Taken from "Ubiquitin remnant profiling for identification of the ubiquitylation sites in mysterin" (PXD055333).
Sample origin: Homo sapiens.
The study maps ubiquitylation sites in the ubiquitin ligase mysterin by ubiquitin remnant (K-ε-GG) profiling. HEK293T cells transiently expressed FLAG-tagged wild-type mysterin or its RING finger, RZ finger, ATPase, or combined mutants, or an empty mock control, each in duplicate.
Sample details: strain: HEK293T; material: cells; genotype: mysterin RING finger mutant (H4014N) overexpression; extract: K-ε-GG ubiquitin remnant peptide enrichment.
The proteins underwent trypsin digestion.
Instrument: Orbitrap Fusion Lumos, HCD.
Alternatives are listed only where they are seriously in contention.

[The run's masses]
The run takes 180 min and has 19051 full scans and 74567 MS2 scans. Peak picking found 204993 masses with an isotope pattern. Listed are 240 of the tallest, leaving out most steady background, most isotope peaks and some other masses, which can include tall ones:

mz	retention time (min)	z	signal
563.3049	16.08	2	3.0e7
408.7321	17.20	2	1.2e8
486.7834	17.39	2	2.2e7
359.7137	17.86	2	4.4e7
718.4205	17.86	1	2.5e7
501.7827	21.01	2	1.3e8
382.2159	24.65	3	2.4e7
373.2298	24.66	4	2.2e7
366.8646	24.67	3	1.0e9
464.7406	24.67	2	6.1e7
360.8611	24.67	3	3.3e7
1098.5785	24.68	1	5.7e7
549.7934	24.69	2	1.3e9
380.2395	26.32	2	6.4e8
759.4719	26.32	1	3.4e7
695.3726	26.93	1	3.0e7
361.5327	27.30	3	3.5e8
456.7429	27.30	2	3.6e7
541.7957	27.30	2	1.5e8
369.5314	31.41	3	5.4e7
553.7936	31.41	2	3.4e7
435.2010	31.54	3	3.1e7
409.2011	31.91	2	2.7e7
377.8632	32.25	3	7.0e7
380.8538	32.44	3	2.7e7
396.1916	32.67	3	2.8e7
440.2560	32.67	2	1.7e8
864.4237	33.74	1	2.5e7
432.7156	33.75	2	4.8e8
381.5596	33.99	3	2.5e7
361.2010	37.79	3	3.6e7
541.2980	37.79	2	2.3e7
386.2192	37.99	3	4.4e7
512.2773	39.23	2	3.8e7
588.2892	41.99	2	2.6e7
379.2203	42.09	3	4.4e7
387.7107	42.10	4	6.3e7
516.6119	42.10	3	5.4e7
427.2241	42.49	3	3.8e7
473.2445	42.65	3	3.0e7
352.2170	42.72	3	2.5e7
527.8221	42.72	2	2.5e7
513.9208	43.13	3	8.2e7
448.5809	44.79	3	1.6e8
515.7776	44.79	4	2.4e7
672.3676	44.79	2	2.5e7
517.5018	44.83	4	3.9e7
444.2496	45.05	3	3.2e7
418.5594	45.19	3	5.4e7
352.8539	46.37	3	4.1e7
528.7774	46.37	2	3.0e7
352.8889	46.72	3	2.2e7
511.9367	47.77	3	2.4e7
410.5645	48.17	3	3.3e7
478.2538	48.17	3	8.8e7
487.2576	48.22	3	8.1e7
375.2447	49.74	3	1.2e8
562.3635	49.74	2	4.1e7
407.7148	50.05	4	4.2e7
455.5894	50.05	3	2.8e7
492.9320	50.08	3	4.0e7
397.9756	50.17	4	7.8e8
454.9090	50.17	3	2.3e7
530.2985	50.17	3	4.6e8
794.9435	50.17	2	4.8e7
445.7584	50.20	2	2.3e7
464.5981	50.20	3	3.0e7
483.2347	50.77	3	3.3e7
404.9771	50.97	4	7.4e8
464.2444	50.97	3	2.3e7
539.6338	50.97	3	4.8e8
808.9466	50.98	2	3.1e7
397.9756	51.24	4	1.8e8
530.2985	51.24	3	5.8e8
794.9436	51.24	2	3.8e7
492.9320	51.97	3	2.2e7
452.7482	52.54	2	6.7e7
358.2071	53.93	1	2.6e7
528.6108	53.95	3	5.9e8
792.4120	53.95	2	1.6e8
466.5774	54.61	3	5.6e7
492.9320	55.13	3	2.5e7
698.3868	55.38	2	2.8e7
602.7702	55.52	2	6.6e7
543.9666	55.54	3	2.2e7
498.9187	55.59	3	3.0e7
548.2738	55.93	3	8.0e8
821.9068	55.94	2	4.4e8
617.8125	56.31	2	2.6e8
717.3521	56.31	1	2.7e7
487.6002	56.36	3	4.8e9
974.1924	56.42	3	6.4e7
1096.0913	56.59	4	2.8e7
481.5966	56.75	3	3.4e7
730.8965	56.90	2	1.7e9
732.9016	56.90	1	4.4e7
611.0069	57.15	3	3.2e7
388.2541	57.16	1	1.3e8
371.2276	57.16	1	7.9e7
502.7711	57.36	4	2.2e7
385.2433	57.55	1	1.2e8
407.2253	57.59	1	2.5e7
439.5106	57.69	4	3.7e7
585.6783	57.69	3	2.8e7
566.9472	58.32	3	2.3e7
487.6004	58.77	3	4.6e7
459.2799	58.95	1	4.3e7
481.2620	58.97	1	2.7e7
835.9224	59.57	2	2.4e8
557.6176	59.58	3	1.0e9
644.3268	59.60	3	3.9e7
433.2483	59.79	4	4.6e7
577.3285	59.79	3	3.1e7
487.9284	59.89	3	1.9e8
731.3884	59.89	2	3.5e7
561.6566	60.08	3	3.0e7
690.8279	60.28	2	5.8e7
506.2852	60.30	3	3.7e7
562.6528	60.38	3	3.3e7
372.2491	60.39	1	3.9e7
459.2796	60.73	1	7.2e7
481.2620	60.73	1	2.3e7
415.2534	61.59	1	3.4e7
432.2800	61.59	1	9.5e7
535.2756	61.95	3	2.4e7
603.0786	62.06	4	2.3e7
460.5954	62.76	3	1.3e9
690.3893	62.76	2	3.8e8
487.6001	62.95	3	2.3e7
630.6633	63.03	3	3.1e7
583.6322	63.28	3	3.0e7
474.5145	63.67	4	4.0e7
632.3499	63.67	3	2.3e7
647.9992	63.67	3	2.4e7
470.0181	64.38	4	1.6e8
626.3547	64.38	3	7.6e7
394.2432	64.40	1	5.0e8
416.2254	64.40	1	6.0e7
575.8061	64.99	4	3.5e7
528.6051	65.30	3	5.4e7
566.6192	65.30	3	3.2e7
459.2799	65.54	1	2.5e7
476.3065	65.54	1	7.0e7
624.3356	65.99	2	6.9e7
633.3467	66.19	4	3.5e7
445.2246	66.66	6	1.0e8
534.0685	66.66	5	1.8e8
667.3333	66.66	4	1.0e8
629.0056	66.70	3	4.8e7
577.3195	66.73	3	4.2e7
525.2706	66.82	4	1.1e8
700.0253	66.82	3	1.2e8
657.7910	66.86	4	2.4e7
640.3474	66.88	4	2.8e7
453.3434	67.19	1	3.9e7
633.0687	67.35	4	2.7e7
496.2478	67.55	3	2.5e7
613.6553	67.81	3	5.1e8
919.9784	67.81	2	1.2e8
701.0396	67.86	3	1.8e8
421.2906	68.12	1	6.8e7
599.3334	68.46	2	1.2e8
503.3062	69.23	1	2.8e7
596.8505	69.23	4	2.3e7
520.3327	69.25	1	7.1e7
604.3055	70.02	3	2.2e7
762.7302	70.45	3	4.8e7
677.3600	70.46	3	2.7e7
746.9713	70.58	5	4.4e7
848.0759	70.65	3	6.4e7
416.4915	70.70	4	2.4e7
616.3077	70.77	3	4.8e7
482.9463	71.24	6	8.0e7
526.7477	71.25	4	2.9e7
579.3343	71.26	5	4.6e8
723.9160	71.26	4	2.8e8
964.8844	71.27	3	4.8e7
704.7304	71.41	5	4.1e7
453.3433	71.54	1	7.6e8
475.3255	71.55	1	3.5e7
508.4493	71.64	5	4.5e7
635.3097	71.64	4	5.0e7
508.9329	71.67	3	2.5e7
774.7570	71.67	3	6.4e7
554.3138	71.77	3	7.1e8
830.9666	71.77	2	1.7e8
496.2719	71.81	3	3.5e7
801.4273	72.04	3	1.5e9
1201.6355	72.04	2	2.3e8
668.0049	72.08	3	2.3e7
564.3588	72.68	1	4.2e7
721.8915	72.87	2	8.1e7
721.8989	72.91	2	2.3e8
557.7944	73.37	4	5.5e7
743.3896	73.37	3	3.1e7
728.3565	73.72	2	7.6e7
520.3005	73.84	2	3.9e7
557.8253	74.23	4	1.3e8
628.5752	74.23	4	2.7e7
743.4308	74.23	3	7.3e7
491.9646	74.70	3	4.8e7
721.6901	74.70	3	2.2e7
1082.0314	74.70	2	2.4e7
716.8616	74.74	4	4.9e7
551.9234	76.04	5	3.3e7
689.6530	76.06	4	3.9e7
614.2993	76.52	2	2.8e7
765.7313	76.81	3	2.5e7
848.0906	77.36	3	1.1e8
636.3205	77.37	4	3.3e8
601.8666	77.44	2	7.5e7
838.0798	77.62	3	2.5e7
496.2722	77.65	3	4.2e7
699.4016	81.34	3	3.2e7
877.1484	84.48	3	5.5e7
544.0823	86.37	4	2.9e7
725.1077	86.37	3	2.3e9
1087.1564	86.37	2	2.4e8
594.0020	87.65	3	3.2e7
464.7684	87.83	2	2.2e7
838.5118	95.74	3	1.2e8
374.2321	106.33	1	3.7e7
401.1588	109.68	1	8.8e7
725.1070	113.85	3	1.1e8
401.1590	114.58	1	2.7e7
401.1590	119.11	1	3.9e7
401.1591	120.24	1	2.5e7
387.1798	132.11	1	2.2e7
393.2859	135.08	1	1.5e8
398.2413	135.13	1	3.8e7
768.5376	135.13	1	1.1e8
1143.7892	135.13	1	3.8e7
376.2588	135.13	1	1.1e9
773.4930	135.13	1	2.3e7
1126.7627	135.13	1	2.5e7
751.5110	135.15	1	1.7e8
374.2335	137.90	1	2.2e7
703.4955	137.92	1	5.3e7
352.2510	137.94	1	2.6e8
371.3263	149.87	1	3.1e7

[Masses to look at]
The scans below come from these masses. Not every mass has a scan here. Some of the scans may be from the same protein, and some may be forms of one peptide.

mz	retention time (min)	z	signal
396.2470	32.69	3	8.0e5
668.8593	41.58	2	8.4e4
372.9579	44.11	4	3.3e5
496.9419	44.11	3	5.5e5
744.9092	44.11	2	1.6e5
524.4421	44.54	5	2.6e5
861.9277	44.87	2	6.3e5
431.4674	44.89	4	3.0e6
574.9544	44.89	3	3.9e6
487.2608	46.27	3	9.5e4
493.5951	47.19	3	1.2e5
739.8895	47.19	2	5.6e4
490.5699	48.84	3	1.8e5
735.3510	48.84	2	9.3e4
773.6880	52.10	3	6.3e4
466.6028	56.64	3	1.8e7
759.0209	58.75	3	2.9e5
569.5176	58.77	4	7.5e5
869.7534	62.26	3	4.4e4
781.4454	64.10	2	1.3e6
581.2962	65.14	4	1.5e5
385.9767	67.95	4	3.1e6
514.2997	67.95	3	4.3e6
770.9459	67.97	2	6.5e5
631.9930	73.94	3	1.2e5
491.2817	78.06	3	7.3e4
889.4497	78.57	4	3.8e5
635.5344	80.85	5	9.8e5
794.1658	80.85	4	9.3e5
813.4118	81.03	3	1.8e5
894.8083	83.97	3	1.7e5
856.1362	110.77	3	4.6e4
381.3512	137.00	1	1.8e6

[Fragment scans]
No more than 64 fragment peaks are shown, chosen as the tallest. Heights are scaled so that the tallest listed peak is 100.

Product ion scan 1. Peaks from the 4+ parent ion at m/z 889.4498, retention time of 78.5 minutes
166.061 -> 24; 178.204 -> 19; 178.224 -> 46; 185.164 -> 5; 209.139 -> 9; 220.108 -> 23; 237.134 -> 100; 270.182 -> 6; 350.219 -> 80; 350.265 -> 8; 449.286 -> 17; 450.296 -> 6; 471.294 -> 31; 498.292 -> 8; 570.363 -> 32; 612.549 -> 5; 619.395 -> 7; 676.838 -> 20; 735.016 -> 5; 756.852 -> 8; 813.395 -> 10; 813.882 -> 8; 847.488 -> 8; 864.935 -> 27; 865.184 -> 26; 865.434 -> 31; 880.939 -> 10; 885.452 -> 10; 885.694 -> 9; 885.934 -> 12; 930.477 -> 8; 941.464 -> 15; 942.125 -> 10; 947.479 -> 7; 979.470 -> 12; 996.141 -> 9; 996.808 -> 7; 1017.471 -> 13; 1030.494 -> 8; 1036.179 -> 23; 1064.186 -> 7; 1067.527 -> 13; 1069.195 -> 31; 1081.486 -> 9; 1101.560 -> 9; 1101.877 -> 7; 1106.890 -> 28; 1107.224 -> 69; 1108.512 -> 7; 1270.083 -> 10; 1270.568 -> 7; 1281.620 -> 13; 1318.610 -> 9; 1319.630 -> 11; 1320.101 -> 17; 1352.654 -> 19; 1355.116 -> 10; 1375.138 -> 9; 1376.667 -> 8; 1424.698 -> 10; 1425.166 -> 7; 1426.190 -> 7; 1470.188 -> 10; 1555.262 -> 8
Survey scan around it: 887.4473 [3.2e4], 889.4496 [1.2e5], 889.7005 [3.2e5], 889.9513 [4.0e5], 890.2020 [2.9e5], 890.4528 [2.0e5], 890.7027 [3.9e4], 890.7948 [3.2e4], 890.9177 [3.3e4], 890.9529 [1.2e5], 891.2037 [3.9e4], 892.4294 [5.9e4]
Rank 1: VHLVGIDIFTGK[+114.0429]KYEDIC[+57.0215]PSTHNMDVPNIK [toss-up] or VHLVGIDIFTGKK[+114.0429]YEDIC[+57.0215]PSTHNMDVPNIK [toss-up]
Localization is not certain.
Source protein: Eukaryotic translation initiation factor 5A-1 (EIF5A, P63241) (or a close relative)
Identified fragments (best match):
209.139: a2
237.134: b2
270.182: LVG internal
350.219: b3
449.286: b4
471.294: y4
570.363: y5
619.395: b6
676.838: y12++
756.852: y13++
813.395: y14++
930.477: y8
979.470: y24+++
1036.179: y26+++
1067.527: y9
1069.195: y27+++
1106.890: y28+++
1107.224: y28+++ isotope
1352.654: y12

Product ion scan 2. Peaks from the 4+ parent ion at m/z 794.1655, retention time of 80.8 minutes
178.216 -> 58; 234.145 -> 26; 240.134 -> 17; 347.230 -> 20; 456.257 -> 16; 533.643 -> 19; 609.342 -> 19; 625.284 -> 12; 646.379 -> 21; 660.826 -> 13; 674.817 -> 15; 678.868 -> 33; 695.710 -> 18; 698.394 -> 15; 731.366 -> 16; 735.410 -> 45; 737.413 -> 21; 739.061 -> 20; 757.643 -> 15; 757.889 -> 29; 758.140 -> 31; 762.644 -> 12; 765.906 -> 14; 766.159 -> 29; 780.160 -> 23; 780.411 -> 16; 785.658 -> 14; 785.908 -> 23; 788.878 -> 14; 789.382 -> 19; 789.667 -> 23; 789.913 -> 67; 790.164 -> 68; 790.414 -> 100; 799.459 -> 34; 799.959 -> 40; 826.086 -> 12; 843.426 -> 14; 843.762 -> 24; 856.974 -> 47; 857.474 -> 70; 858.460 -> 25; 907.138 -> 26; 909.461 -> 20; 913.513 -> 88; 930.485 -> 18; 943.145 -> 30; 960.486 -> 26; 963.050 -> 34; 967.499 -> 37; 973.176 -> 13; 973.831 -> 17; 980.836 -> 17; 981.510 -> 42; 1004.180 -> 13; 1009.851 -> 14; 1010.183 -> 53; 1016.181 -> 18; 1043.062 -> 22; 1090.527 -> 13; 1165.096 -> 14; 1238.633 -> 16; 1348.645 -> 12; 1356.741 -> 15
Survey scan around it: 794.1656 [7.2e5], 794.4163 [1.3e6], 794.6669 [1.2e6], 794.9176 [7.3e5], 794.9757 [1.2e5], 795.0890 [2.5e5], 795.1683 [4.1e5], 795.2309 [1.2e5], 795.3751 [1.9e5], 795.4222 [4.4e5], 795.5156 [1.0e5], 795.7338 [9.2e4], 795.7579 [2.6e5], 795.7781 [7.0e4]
Rank 1: KQQAK[+114.0429]FDEC[+57.0215]VLDKLGWVRPDLGELSK [near certain]
Source protein: NADH dehydrogenase [ubiquinone] 1 alpha subcomplex subunit 8 (NDUFA8, P51970)
Identified fragments:
234.145: y2
240.134: b2-NH3
347.230: y3
456.257: b4
609.342: y16+++
625.284: b9++
646.379: y6
674.817: b10++
678.868: y12++
695.710: y18+++
698.394: b5
731.366: b11++
735.410: y13++
788.878: b12++
789.382: b12++ isotope
789.667: p-H2O++++
789.913: p-NH3++++
790.164: p-NH3++++ isotope
790.414: p-NH3++++ 2nd isotope
799.459: y14++
799.959: y14++ isotope
826.086: y21+++
843.426: b20+++
843.762: b20+++ isotope
856.974: y15++
857.474: y15++ isotope
858.460: y8
909.461: b14++
913.513: y16++
930.485: y23+++
943.145: b23+++
960.486: b7
963.050: y17++
973.176: y24+++
980.836: b24+++
1009.851: b25+++
1043.062: y18++
1165.096: y20++
1238.633: y21++
1348.645: b10
1356.741: y12

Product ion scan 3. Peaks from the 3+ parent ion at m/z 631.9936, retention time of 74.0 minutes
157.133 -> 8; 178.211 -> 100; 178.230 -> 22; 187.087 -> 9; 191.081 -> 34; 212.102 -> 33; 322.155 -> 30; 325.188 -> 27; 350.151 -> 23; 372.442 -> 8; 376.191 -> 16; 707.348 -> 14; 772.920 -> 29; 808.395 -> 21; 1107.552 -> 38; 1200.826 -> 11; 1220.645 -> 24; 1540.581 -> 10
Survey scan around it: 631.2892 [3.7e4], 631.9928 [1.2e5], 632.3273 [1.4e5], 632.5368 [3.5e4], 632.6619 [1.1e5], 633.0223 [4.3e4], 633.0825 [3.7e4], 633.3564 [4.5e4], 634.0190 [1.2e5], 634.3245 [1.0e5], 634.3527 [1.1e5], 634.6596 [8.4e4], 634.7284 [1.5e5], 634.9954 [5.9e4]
Rank 1: YWPNILGK[+114.0429]TTMVSNR [very likely]
Source protein: Tyrosine-protein phosphatase non-receptor type 13 (PTPN13, Q12923)
Identified fragments:
212.102: PN internal
322.155: a2
325.188: PNI internal
350.151: b2
376.191: y3
707.348: y6
772.920: y13++
808.395: y7
1107.552: y9
1220.645: y10

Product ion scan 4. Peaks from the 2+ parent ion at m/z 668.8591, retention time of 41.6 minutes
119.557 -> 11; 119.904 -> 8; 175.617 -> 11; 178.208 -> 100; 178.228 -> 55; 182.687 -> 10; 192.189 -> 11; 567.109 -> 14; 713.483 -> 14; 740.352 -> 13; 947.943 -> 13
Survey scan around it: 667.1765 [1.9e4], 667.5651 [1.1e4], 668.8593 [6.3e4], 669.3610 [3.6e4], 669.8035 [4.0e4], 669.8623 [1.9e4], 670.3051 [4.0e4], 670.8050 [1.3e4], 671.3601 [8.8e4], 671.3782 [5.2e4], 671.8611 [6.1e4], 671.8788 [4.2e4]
Rank 1: LK[+114.0429]QIYTAEEK [toss-up]
Source protein: Structural maintenance of chromosomes protein 5 (SMC5, Q8IY18), if the peptide is right
Identified fragments:
740.352: y6

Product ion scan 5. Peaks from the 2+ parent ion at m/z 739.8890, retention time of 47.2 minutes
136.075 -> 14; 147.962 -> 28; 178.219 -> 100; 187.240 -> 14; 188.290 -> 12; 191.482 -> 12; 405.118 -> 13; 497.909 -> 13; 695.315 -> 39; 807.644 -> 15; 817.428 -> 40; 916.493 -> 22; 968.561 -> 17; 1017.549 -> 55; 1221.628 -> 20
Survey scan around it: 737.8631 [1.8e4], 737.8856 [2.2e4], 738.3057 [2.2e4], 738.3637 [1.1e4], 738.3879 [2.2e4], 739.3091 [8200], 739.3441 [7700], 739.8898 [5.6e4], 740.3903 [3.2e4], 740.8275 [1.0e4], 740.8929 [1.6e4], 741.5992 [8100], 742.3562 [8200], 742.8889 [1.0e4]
Rank 1: GSLGFTVTK[+114.0429]GNQR [very likely]
Source protein: Tyrosine-protein phosphatase non-receptor type 13 (PTPN13, Q12923)
Identified fragments:
817.428: y6
916.493: y7
1017.549: y8
1221.628: y10

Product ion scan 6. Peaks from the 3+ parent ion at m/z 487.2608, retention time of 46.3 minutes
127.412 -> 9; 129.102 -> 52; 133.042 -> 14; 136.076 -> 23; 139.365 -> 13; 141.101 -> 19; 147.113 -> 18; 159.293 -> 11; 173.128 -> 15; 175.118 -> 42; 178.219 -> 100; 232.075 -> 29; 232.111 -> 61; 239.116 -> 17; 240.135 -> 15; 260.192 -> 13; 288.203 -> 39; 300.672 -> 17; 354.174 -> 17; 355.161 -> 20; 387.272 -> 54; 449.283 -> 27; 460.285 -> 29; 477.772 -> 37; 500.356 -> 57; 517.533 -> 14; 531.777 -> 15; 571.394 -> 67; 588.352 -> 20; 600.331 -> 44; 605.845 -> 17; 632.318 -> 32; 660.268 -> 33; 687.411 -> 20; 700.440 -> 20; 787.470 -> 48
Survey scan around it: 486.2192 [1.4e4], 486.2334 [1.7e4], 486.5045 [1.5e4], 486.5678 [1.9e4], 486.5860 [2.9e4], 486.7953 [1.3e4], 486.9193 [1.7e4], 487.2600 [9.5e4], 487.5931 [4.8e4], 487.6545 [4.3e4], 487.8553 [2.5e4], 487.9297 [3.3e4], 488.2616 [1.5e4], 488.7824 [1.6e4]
Rank 1: AC[+57.0215]QAK[+114.0429]SEALVLR [near certain]
Source protein: Centriole and centriolar satellite protein OFD1 (OFD1, O75665)
Identified fragments:
133.042: imm(C(cam))
175.118: y1
232.075: b2
288.203: y2
387.272: y3
500.356: y4
571.394: y5
605.845: y10-H2O++
700.440: y6
787.470: y7

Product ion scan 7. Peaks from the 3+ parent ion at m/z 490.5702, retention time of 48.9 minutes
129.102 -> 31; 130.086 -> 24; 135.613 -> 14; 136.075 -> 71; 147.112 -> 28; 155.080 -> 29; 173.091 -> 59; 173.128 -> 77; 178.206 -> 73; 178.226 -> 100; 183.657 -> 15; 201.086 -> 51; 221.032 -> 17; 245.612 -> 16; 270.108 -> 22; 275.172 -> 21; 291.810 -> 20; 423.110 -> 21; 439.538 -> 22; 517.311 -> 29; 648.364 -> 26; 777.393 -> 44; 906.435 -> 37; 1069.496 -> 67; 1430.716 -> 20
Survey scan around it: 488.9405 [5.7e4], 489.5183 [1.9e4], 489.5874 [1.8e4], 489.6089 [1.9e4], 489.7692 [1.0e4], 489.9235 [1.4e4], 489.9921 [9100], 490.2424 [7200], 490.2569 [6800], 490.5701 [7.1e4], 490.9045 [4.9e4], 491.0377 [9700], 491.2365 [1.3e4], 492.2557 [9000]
Rank 1: AESIYEEMK[+114.0429]QK [near certain]
Source protein: Trafficking protein particle complex subunit 8 (TRAPPC8, Q9Y2L5)
Identified fragments:
129.102: y1-H2O
130.086: y1-NH3
136.075: imm(Y)
147.112: y1
173.091: a2
201.086: b2
270.108: b3-H2O
275.172: y2
517.311: y3
777.393: y5
906.435: y6
1069.496: y7

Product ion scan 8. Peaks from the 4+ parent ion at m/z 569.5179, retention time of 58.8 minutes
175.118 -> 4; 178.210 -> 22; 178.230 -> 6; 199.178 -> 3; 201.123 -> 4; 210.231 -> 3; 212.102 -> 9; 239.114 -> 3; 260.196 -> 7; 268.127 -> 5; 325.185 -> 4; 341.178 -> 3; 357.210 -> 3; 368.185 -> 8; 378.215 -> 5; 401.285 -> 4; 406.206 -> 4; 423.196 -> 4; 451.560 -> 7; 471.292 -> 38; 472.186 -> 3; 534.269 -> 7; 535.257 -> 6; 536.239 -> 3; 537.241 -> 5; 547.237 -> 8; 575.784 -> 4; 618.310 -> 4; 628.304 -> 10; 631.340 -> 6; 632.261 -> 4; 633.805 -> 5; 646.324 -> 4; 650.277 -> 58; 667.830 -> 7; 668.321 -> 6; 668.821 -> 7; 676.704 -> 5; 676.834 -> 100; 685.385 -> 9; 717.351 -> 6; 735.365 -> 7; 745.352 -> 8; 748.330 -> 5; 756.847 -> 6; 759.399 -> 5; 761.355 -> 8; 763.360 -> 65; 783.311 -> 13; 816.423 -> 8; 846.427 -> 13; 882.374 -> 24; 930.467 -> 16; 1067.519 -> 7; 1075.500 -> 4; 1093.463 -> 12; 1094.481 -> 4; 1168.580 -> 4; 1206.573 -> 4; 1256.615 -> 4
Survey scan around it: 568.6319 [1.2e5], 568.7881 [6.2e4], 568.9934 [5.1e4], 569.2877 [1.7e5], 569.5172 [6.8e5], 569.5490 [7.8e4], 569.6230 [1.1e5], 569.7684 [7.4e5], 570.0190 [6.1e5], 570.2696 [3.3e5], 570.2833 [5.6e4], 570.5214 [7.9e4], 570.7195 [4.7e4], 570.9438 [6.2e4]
Rank 1: K[+114.0429]YEDIC[+57.0215]PSTHNMDVPNIK [near certain]
Source protein: Eukaryotic translation initiation factor 5A-1 (EIF5A, P63241) (or a close relative)
Identified fragments:
212.102: PN internal
239.114: TH internal
260.196: y2
268.127: b3++
325.185: PNI internal
357.210: y3-NH3
378.215: a2
406.206: b2
423.196: PSTH internal
451.560: y12+++
471.292: y4
534.269: y9++
535.257: b3
537.241: PSTHN internal
575.784: y10-H2O++
628.304: y11++
632.261: b4-H2O
650.277: b4
667.830: y12-H2O++
668.321: y12-NH3++
668.821: y12-NH3++ isotope
676.834: y12++
685.385: y6
735.365: a5
745.352: b5-H2O
748.330: y13-NH3++
756.847: y13++
763.360: b5
816.423: y7
930.467: y8
1067.519: y9
1168.580: y10

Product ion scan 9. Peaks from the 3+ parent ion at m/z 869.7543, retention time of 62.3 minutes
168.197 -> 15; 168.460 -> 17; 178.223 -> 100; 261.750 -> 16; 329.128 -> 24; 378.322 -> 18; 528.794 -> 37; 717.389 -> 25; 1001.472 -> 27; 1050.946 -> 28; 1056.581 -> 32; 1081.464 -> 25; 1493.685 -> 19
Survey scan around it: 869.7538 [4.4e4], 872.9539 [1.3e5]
Rank 1: QTQTALENEVYC[+57.0215]NPK[+114.0429]QSVIDR [toss-up]
Source protein: Centriole and centriolar satellite protein OFD1 (OFD1, O75665), if the peptide is right
Identified fragments:
528.794: y8++
717.389: y6
1001.472: b16-NH3++
1056.581: y8

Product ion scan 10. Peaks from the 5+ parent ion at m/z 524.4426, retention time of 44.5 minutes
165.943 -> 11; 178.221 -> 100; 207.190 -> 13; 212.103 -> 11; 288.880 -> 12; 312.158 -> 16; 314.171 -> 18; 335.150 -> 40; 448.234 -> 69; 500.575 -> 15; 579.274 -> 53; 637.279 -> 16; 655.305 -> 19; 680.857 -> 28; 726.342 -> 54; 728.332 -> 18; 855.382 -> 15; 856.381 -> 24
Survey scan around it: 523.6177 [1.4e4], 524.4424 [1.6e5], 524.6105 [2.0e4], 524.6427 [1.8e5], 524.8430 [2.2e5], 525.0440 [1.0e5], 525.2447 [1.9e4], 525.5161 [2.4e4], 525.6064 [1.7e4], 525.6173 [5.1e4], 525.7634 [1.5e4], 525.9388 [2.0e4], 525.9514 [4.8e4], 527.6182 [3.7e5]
Rank 1: AAAHHYGAQC[+57.0215]DKPNK[+114.0429]EFMLC[+57.0215]R [likely] or AAAHHYGAQC[+57.0215]DK[+114.0429]PNKEFMLC[+57.0215]R [long shot]
Localization is not certain.
Source protein: NADH dehydrogenase [ubiquinone] 1 alpha subcomplex subunit 8 (NDUFA8, P51970)
Identified fragments (best match):
212.103: PN internal
335.150: y2
448.234: y3
579.274: y4
655.305: p++++
726.342: y5
855.382: y6
856.381: y12++

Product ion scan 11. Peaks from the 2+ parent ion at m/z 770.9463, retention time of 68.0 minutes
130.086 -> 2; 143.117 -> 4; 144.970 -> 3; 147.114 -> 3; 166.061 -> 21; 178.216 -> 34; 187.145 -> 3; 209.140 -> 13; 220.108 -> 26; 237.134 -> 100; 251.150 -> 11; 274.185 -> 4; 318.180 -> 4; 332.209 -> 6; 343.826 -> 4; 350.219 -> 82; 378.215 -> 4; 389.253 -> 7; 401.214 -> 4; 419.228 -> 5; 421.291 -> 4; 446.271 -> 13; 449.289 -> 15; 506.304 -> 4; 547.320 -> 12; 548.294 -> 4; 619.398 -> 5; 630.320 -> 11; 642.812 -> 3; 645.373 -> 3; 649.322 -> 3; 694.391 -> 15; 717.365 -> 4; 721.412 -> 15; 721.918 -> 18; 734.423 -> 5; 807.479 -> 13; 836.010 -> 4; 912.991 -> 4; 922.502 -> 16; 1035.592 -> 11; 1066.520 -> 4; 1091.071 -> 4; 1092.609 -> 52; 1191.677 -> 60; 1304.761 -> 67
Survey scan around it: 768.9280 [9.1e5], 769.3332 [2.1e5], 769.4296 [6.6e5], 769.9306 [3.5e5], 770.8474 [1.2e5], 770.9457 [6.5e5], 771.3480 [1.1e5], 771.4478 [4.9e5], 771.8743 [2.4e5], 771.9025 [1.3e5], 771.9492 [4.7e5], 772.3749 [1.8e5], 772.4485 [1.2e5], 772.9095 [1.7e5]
Rank 1: VHLVGIDIFTGK[+114.0429]K [near certain]
Source protein: Eukaryotic translation initiation factor 5A-1 (EIF5A, P63241) (or a close relative)
Identified fragments:
130.086: y1-NH3
147.114: y1
209.140: a2
237.134: b2
251.150: HL internal
332.209: b3-H2O
350.219: b3
389.253: y2
401.214: TGK[+114.0429] internal
419.228: IFTG internal
421.291: a4
446.271: y3
449.289: b4
506.304: b5
547.320: y4
619.398: b6
694.391: y5
721.412: y12++
721.918: y12++ isotope
734.423: b7
807.479: y6
922.502: y7
1035.592: y8
1092.609: y9
1191.677: y10
1304.761: y11

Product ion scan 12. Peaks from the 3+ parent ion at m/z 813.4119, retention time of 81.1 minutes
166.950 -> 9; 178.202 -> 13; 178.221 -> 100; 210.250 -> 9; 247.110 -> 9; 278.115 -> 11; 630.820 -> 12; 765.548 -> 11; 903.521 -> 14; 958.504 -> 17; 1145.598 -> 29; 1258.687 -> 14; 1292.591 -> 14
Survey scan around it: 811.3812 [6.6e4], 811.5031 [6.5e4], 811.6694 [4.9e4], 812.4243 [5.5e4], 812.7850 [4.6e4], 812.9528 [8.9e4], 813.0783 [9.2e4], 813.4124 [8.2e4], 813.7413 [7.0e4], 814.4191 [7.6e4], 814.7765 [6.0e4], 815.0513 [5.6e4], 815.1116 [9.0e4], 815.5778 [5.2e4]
Rank 1: QYETPFEGNLINQEIMLK[+114.0429]R with an M+1 precursor [toss-up]
Source protein: Tyrosine-protein phosphatase non-receptor type 13 (PTPN13, Q12923), if the peptide is right
Identified fragments:
903.521: y6
958.504: y15++
1145.598: y8
1258.687: y9
1292.591: b11

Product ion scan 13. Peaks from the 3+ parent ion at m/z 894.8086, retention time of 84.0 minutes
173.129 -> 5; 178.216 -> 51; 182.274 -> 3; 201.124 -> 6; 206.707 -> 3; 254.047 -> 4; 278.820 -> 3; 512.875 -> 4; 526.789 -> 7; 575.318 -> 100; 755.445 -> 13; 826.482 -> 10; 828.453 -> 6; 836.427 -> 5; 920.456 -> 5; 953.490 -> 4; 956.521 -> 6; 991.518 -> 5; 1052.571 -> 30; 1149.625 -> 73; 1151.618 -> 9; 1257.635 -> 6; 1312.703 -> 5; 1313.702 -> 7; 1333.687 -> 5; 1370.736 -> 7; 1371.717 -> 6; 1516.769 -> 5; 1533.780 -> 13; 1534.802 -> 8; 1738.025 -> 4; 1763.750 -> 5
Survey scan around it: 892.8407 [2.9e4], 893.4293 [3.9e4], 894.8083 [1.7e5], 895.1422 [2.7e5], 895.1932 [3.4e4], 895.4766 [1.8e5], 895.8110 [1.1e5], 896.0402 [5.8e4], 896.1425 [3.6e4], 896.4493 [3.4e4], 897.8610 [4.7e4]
Rank 1: SINDLK[+114.0429]NTSGLLYPPEAPELQIR [very likely]
Source protein: Trafficking protein particle complex subunit 8 (TRAPPC8, Q9Y2L5)
Identified fragments:
173.129: a2
201.124: b2
526.789: y9++
575.318: y10++
755.445: y6
826.482: y7
920.456: b16-NH3++
1052.571: y9
1149.625: y10
1257.635: b11
1312.703: y11
1313.702: y11 isotope
1370.736: b12
1516.769: b13-NH3
1533.780: b13

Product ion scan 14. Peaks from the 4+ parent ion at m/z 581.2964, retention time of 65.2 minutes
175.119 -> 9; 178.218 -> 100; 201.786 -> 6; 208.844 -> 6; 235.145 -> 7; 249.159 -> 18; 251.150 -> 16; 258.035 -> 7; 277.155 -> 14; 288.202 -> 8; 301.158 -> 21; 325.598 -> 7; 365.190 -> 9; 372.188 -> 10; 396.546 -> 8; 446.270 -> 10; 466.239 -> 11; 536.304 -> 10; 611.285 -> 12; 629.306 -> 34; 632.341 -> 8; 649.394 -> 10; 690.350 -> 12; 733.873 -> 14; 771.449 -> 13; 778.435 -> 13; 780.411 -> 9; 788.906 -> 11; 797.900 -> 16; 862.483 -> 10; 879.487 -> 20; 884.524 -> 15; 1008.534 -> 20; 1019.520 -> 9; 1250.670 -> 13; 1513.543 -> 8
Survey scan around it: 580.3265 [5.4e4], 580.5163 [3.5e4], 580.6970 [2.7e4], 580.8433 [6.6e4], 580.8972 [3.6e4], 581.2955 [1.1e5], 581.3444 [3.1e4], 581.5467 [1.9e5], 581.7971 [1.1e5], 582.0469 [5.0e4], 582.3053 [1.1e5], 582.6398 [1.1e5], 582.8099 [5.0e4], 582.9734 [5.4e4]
Rank 1: LHNTYVGASEK[+114.0429]ETELEFLK [near certain]
Source protein: Tyrosine-protein phosphatase non-receptor type 13 (PTPN13, Q12923)
Identified fragments:
251.150: b2
365.190: b3
372.188: EK[+114.0429] internal
466.239: b4
536.304: y4
611.285: b5-H2O
629.306: b5
649.394: y5
690.350: y10++
733.873: y11++
778.435: y6
788.906: y13-H2O++
797.900: y13++
879.487: y7
1008.534: y8
1250.670: y9

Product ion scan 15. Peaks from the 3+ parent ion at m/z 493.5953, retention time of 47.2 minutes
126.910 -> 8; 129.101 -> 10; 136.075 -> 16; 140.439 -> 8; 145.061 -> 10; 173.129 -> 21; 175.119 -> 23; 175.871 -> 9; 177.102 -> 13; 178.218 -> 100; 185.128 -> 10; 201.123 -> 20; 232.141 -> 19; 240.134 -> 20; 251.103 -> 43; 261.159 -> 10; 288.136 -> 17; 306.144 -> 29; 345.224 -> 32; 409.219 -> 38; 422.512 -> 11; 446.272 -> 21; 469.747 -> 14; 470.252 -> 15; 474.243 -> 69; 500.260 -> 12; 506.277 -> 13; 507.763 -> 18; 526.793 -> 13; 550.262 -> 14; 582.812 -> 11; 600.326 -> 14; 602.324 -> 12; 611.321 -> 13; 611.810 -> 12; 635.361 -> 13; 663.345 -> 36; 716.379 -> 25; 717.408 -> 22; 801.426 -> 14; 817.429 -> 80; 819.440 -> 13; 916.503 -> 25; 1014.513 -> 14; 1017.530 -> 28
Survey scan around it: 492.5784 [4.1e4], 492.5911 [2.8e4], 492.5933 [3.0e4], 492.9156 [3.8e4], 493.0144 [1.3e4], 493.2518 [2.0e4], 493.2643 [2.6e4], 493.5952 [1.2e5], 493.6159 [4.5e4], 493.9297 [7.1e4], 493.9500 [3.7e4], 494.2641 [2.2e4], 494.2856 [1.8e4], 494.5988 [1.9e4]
The same neutral mass as scan 5, in a different charge state and at about the same time. Shared peaks include scan 5's y6, y7 and y8.
Rank 1: GSLGFTVTK[+114.0429]GNQR [near certain]
Source protein: Tyrosine-protein phosphatase non-receptor type 13 (PTPN13, Q12923)
Identified fragments:
145.061: b2
175.119: y1
240.134: b3-H2O
288.136: GFT-H2O internal
306.144: GFT internal
409.219: y6++
474.243: y4
582.812: y9++
602.324: y10-H2O++
611.321: y10++
716.379: y5
817.429: y6
916.503: y7
1017.530: y8

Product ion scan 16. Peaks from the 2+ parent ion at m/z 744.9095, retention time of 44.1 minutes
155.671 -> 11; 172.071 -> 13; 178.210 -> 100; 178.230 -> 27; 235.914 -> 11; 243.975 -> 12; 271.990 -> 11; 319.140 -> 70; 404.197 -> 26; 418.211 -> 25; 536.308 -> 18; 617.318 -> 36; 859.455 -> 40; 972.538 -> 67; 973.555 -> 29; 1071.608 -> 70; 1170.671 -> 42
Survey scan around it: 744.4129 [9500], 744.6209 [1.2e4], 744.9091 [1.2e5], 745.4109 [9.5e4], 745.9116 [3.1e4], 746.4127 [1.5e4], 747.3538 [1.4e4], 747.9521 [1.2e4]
Rank 1: NGFVVLK[+114.0429]GRPC[+57.0215]K [near certain]
Source protein: Eukaryotic translation initiation factor 5A-1 (EIF5A, P63241) (or a close relative)
Identified fragments:
172.071: b2
319.140: b3
404.197: y3
418.211: b4
536.308: y8++
617.318: y5
859.455: y6
972.538: y7
1071.608: y8
1170.671: y9

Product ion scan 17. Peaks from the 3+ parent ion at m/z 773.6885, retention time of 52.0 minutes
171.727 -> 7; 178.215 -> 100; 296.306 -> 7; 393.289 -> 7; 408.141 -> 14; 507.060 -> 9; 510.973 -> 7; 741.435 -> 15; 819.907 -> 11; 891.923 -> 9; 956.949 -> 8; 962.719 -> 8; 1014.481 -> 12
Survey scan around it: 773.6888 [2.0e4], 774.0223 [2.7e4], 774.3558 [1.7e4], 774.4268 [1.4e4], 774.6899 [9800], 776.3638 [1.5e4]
Rank 1: YEDIC[+57.0215]PSTHNM[+15.9949]DVPNIK[+114.0429]R [toss-up]
Source protein: Eukaryotic translation initiation factor 5A-1 (EIF5A, P63241) (or a close relative), if the peptide is right
Identified fragments:
408.141: b3
741.435: y5
819.907: y13++

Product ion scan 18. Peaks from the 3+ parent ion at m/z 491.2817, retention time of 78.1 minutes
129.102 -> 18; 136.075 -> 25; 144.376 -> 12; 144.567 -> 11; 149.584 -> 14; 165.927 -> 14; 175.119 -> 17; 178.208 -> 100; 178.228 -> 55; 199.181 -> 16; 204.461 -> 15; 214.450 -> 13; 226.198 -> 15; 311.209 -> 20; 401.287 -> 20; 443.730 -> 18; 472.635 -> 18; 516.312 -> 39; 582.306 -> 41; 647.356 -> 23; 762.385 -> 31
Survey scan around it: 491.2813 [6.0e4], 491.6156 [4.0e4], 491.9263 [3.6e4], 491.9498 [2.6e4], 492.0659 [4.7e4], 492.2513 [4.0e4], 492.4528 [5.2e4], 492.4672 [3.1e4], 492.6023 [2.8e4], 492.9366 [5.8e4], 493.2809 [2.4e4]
Rank 1: QLLLK[+114.0429]DMDLLR [near certain]
Source protein: Centriole and centriolar satellite protein OFD1 (OFD1, O75665)
Identified fragments:
175.119: y1
401.287: y3
516.312: y4
647.356: y5
762.385: y6

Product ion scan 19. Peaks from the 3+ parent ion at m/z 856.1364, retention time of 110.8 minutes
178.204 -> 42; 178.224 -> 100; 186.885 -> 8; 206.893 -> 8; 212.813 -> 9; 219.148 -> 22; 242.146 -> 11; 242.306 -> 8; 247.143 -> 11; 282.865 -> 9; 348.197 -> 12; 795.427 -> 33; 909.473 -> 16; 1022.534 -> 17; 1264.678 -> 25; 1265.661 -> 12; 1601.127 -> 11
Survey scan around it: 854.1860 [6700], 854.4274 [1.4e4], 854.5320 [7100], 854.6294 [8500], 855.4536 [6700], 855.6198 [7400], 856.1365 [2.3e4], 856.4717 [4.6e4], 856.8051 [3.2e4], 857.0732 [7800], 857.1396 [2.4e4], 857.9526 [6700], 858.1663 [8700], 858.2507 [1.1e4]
Rank 1: VFTMQDLLQLIK[+114.0429]INPTSSLYK [very likely]
Source protein: Centriole and centriolar satellite protein OFD1 (OFD1, O75665)
Identified fragments:
219.148: a2
247.143: b2
348.197: b3
795.427: y7
909.473: y8
1022.534: y9
1264.678: y10

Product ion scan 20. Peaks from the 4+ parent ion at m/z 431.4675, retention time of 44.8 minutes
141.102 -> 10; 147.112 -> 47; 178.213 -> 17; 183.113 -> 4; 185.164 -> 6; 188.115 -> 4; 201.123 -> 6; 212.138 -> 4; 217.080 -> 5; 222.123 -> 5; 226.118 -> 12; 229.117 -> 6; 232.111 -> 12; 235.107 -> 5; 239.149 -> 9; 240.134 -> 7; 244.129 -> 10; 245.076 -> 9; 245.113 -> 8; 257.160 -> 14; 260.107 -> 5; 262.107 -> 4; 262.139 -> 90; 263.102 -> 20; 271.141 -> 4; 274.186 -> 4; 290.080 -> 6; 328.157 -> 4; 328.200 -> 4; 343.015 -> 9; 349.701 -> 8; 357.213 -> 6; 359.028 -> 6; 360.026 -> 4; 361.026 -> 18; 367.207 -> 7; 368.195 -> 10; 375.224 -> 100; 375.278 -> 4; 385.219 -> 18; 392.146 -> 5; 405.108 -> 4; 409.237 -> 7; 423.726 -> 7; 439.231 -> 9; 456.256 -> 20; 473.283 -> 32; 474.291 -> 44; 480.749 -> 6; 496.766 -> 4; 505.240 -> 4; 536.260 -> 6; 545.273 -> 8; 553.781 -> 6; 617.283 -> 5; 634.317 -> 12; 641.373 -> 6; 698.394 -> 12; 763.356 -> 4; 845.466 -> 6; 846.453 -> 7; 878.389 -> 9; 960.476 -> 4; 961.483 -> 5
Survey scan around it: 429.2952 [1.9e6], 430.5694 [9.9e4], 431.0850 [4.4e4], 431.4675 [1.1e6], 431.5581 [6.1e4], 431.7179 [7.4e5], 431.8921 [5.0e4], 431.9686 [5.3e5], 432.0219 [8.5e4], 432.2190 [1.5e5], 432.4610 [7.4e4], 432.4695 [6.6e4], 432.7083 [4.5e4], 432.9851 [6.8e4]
Against scan 2, the neutral mass is about 1450.79 Da lighter. The peaks in common include that scan's b4, b5 and b7. Shifted by that mass, divided by the ion's charge: scan 2's y16++ to 188.115 (y3++ here).
Rank 1: KQQAK[+114.0429]FDEC[+57.0215]VLDK [near certain]
Source protein: NADH dehydrogenase [ubiquinone] 1 alpha subcomplex subunit 8 (NDUFA8, P51970)
Identified fragments:
147.112: y1
188.115: y3++
201.123: LD-CO internal
217.080: DE-CO internal
229.117: LD internal
232.111: C[+57.0215]V-CO internal
235.107: FD-CO internal
239.149: b2-H2O
240.134: b2-NH3
244.129: y2-H2O
245.076: DE internal
245.113: y2-NH3
257.160: b2
260.107: C[+57.0215]V internal
262.139: y2
263.102: FD internal
290.080: EC[+57.0215] internal
349.701: b5++
357.213: y3-H2O
367.207: b3-H2O
368.195: b3-NH3
375.224: y3
385.219: b3
392.146: FDE internal
405.108: DEC[+57.0215] internal
439.231: b4-NH3
456.256: b4
474.291: y4
480.749: b7++
505.240: K[+114.0429]FD internal
536.260: b8-H2O++
545.273: b8++
634.317: y5
698.394: b5
763.356: y6
845.466: b6
878.389: y7
960.476: b7
961.483: b7 isotope

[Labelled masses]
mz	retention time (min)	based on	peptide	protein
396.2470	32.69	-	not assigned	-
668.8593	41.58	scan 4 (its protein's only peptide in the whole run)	LK[+114.0429]QIYTAEEK (uncertain)	SMC5, if the peptide is right (rests on one peptide)
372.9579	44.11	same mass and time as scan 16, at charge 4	NGFVVLK[+114.0429]GRPC[+57.0215]K	EIF5A (or a close relative)
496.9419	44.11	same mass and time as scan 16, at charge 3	NGFVVLK[+114.0429]GRPC[+57.0215]K	EIF5A (or a close relative)
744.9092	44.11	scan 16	NGFVVLK[+114.0429]GRPC[+57.0215]K	EIF5A (or a close relative)
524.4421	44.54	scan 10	AAAHHYGAQC[+57.0215]DKPNK[+114.0429]EFMLC[+57.0215]R (site uncertain)	NDUFA8
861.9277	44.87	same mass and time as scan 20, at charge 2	KQQAK[+114.0429]FDEC[+57.0215]VLDK	NDUFA8
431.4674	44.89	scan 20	KQQAK[+114.0429]FDEC[+57.0215]VLDK	NDUFA8
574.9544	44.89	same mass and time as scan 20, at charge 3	KQQAK[+114.0429]FDEC[+57.0215]VLDK	NDUFA8
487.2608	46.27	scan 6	AC[+57.0215]QAK[+114.0429]SEALVLR	OFD1
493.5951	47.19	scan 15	GSLGFTVTK[+114.0429]GNQR	PTPN13
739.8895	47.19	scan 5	GSLGFTVTK[+114.0429]GNQR	PTPN13
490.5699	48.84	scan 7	AESIYEEMK[+114.0429]QK	TRAPPC8
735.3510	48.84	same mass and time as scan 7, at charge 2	AESIYEEMK[+114.0429]QK	TRAPPC8
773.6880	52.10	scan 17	YEDIC[+57.0215]PSTHNM[+15.9949]DVPNIK[+114.0429]R (uncertain)	EIF5A (or a close relative), if the peptide is right
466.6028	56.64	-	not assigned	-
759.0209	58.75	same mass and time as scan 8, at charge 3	K[+114.0429]YEDIC[+57.0215]PSTHNMDVPNIK	EIF5A (or a close relative)
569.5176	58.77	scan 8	K[+114.0429]YEDIC[+57.0215]PSTHNMDVPNIK	EIF5A (or a close relative)
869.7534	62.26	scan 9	QTQTALENEVYC[+57.0215]NPK[+114.0429]QSVIDR (uncertain)	OFD1, if the peptide is right
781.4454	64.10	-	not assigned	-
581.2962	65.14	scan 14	LHNTYVGASEK[+114.0429]ETELEFLK	PTPN13
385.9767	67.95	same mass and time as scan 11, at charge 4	VHLVGIDIFTGK[+114.0429]K	EIF5A (or a close relative)
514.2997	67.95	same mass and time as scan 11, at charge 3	VHLVGIDIFTGK[+114.0429]K	EIF5A (or a close relative)
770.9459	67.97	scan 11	VHLVGIDIFTGK[+114.0429]K	EIF5A (or a close relative)
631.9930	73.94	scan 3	YWPNILGK[+114.0429]TTMVSNR	PTPN13
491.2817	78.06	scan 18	QLLLK[+114.0429]DMDLLR	OFD1
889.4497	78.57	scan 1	VHLVGIDIFTGK[+114.0429]KYEDIC[+57.0215]PSTHNMDVPNIK (site uncertain)	EIF5A (or a close relative)
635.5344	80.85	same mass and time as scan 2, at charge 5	KQQAK[+114.0429]FDEC[+57.0215]VLDKLGWVRPDLGELSK	NDUFA8
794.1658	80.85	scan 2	KQQAK[+114.0429]FDEC[+57.0215]VLDKLGWVRPDLGELSK	NDUFA8
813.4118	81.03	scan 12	QYETPFEGNLINQEIMLK[+114.0429]R with an M+1 precursor (uncertain)	PTPN13, if the peptide is right
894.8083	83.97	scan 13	SINDLK[+114.0429]NTSGLLYPPEAPELQIR	TRAPPC8
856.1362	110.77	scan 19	VFTMQDLLQLIK[+114.0429]INPTSSLYK	OFD1
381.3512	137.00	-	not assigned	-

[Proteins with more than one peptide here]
- Scans 1, 8, 11 and 16: 4 peptides of Eukaryotic translation initiation factor 5A-1 (EIF5A, P63241). These scans cover residues 28-39 and 56-85 of its 154 residues. Each could also come from a close relative. Scan 17 may belong here too.
- Scans 2, 10 and 20: 3 peptides of NADH dehydrogenase [ubiquinone] 1 alpha subcomplex subunit 8 (NDUFA8, P51970). These scans cover residues 27-47 and 102-127 of its 172 residues.
- Scans 3, 5, 14 and 15: 3 peptides of Tyrosine-protein phosphatase non-receptor type 13 (PTPN13, Q12923). These scans cover residues 750-768, 1797-1809 and 2322-2336 of its 2485 residues. Scan 12 may belong here too.
- Scans 6, 18 and 19: 3 peptides of Centriole and centriolar satellite protein OFD1 (OFD1, O75665). These scans cover residues 105-125, 252-263 and 287-297 of its 1012 residues. Scan 9 may belong here too.
- Scans 7 and 13: 2 peptides of Trafficking protein particle complex subunit 8 (TRAPPC8, Q9Y2L5). These scans cover residues 207-217 and 402-424 of its 1435 residues.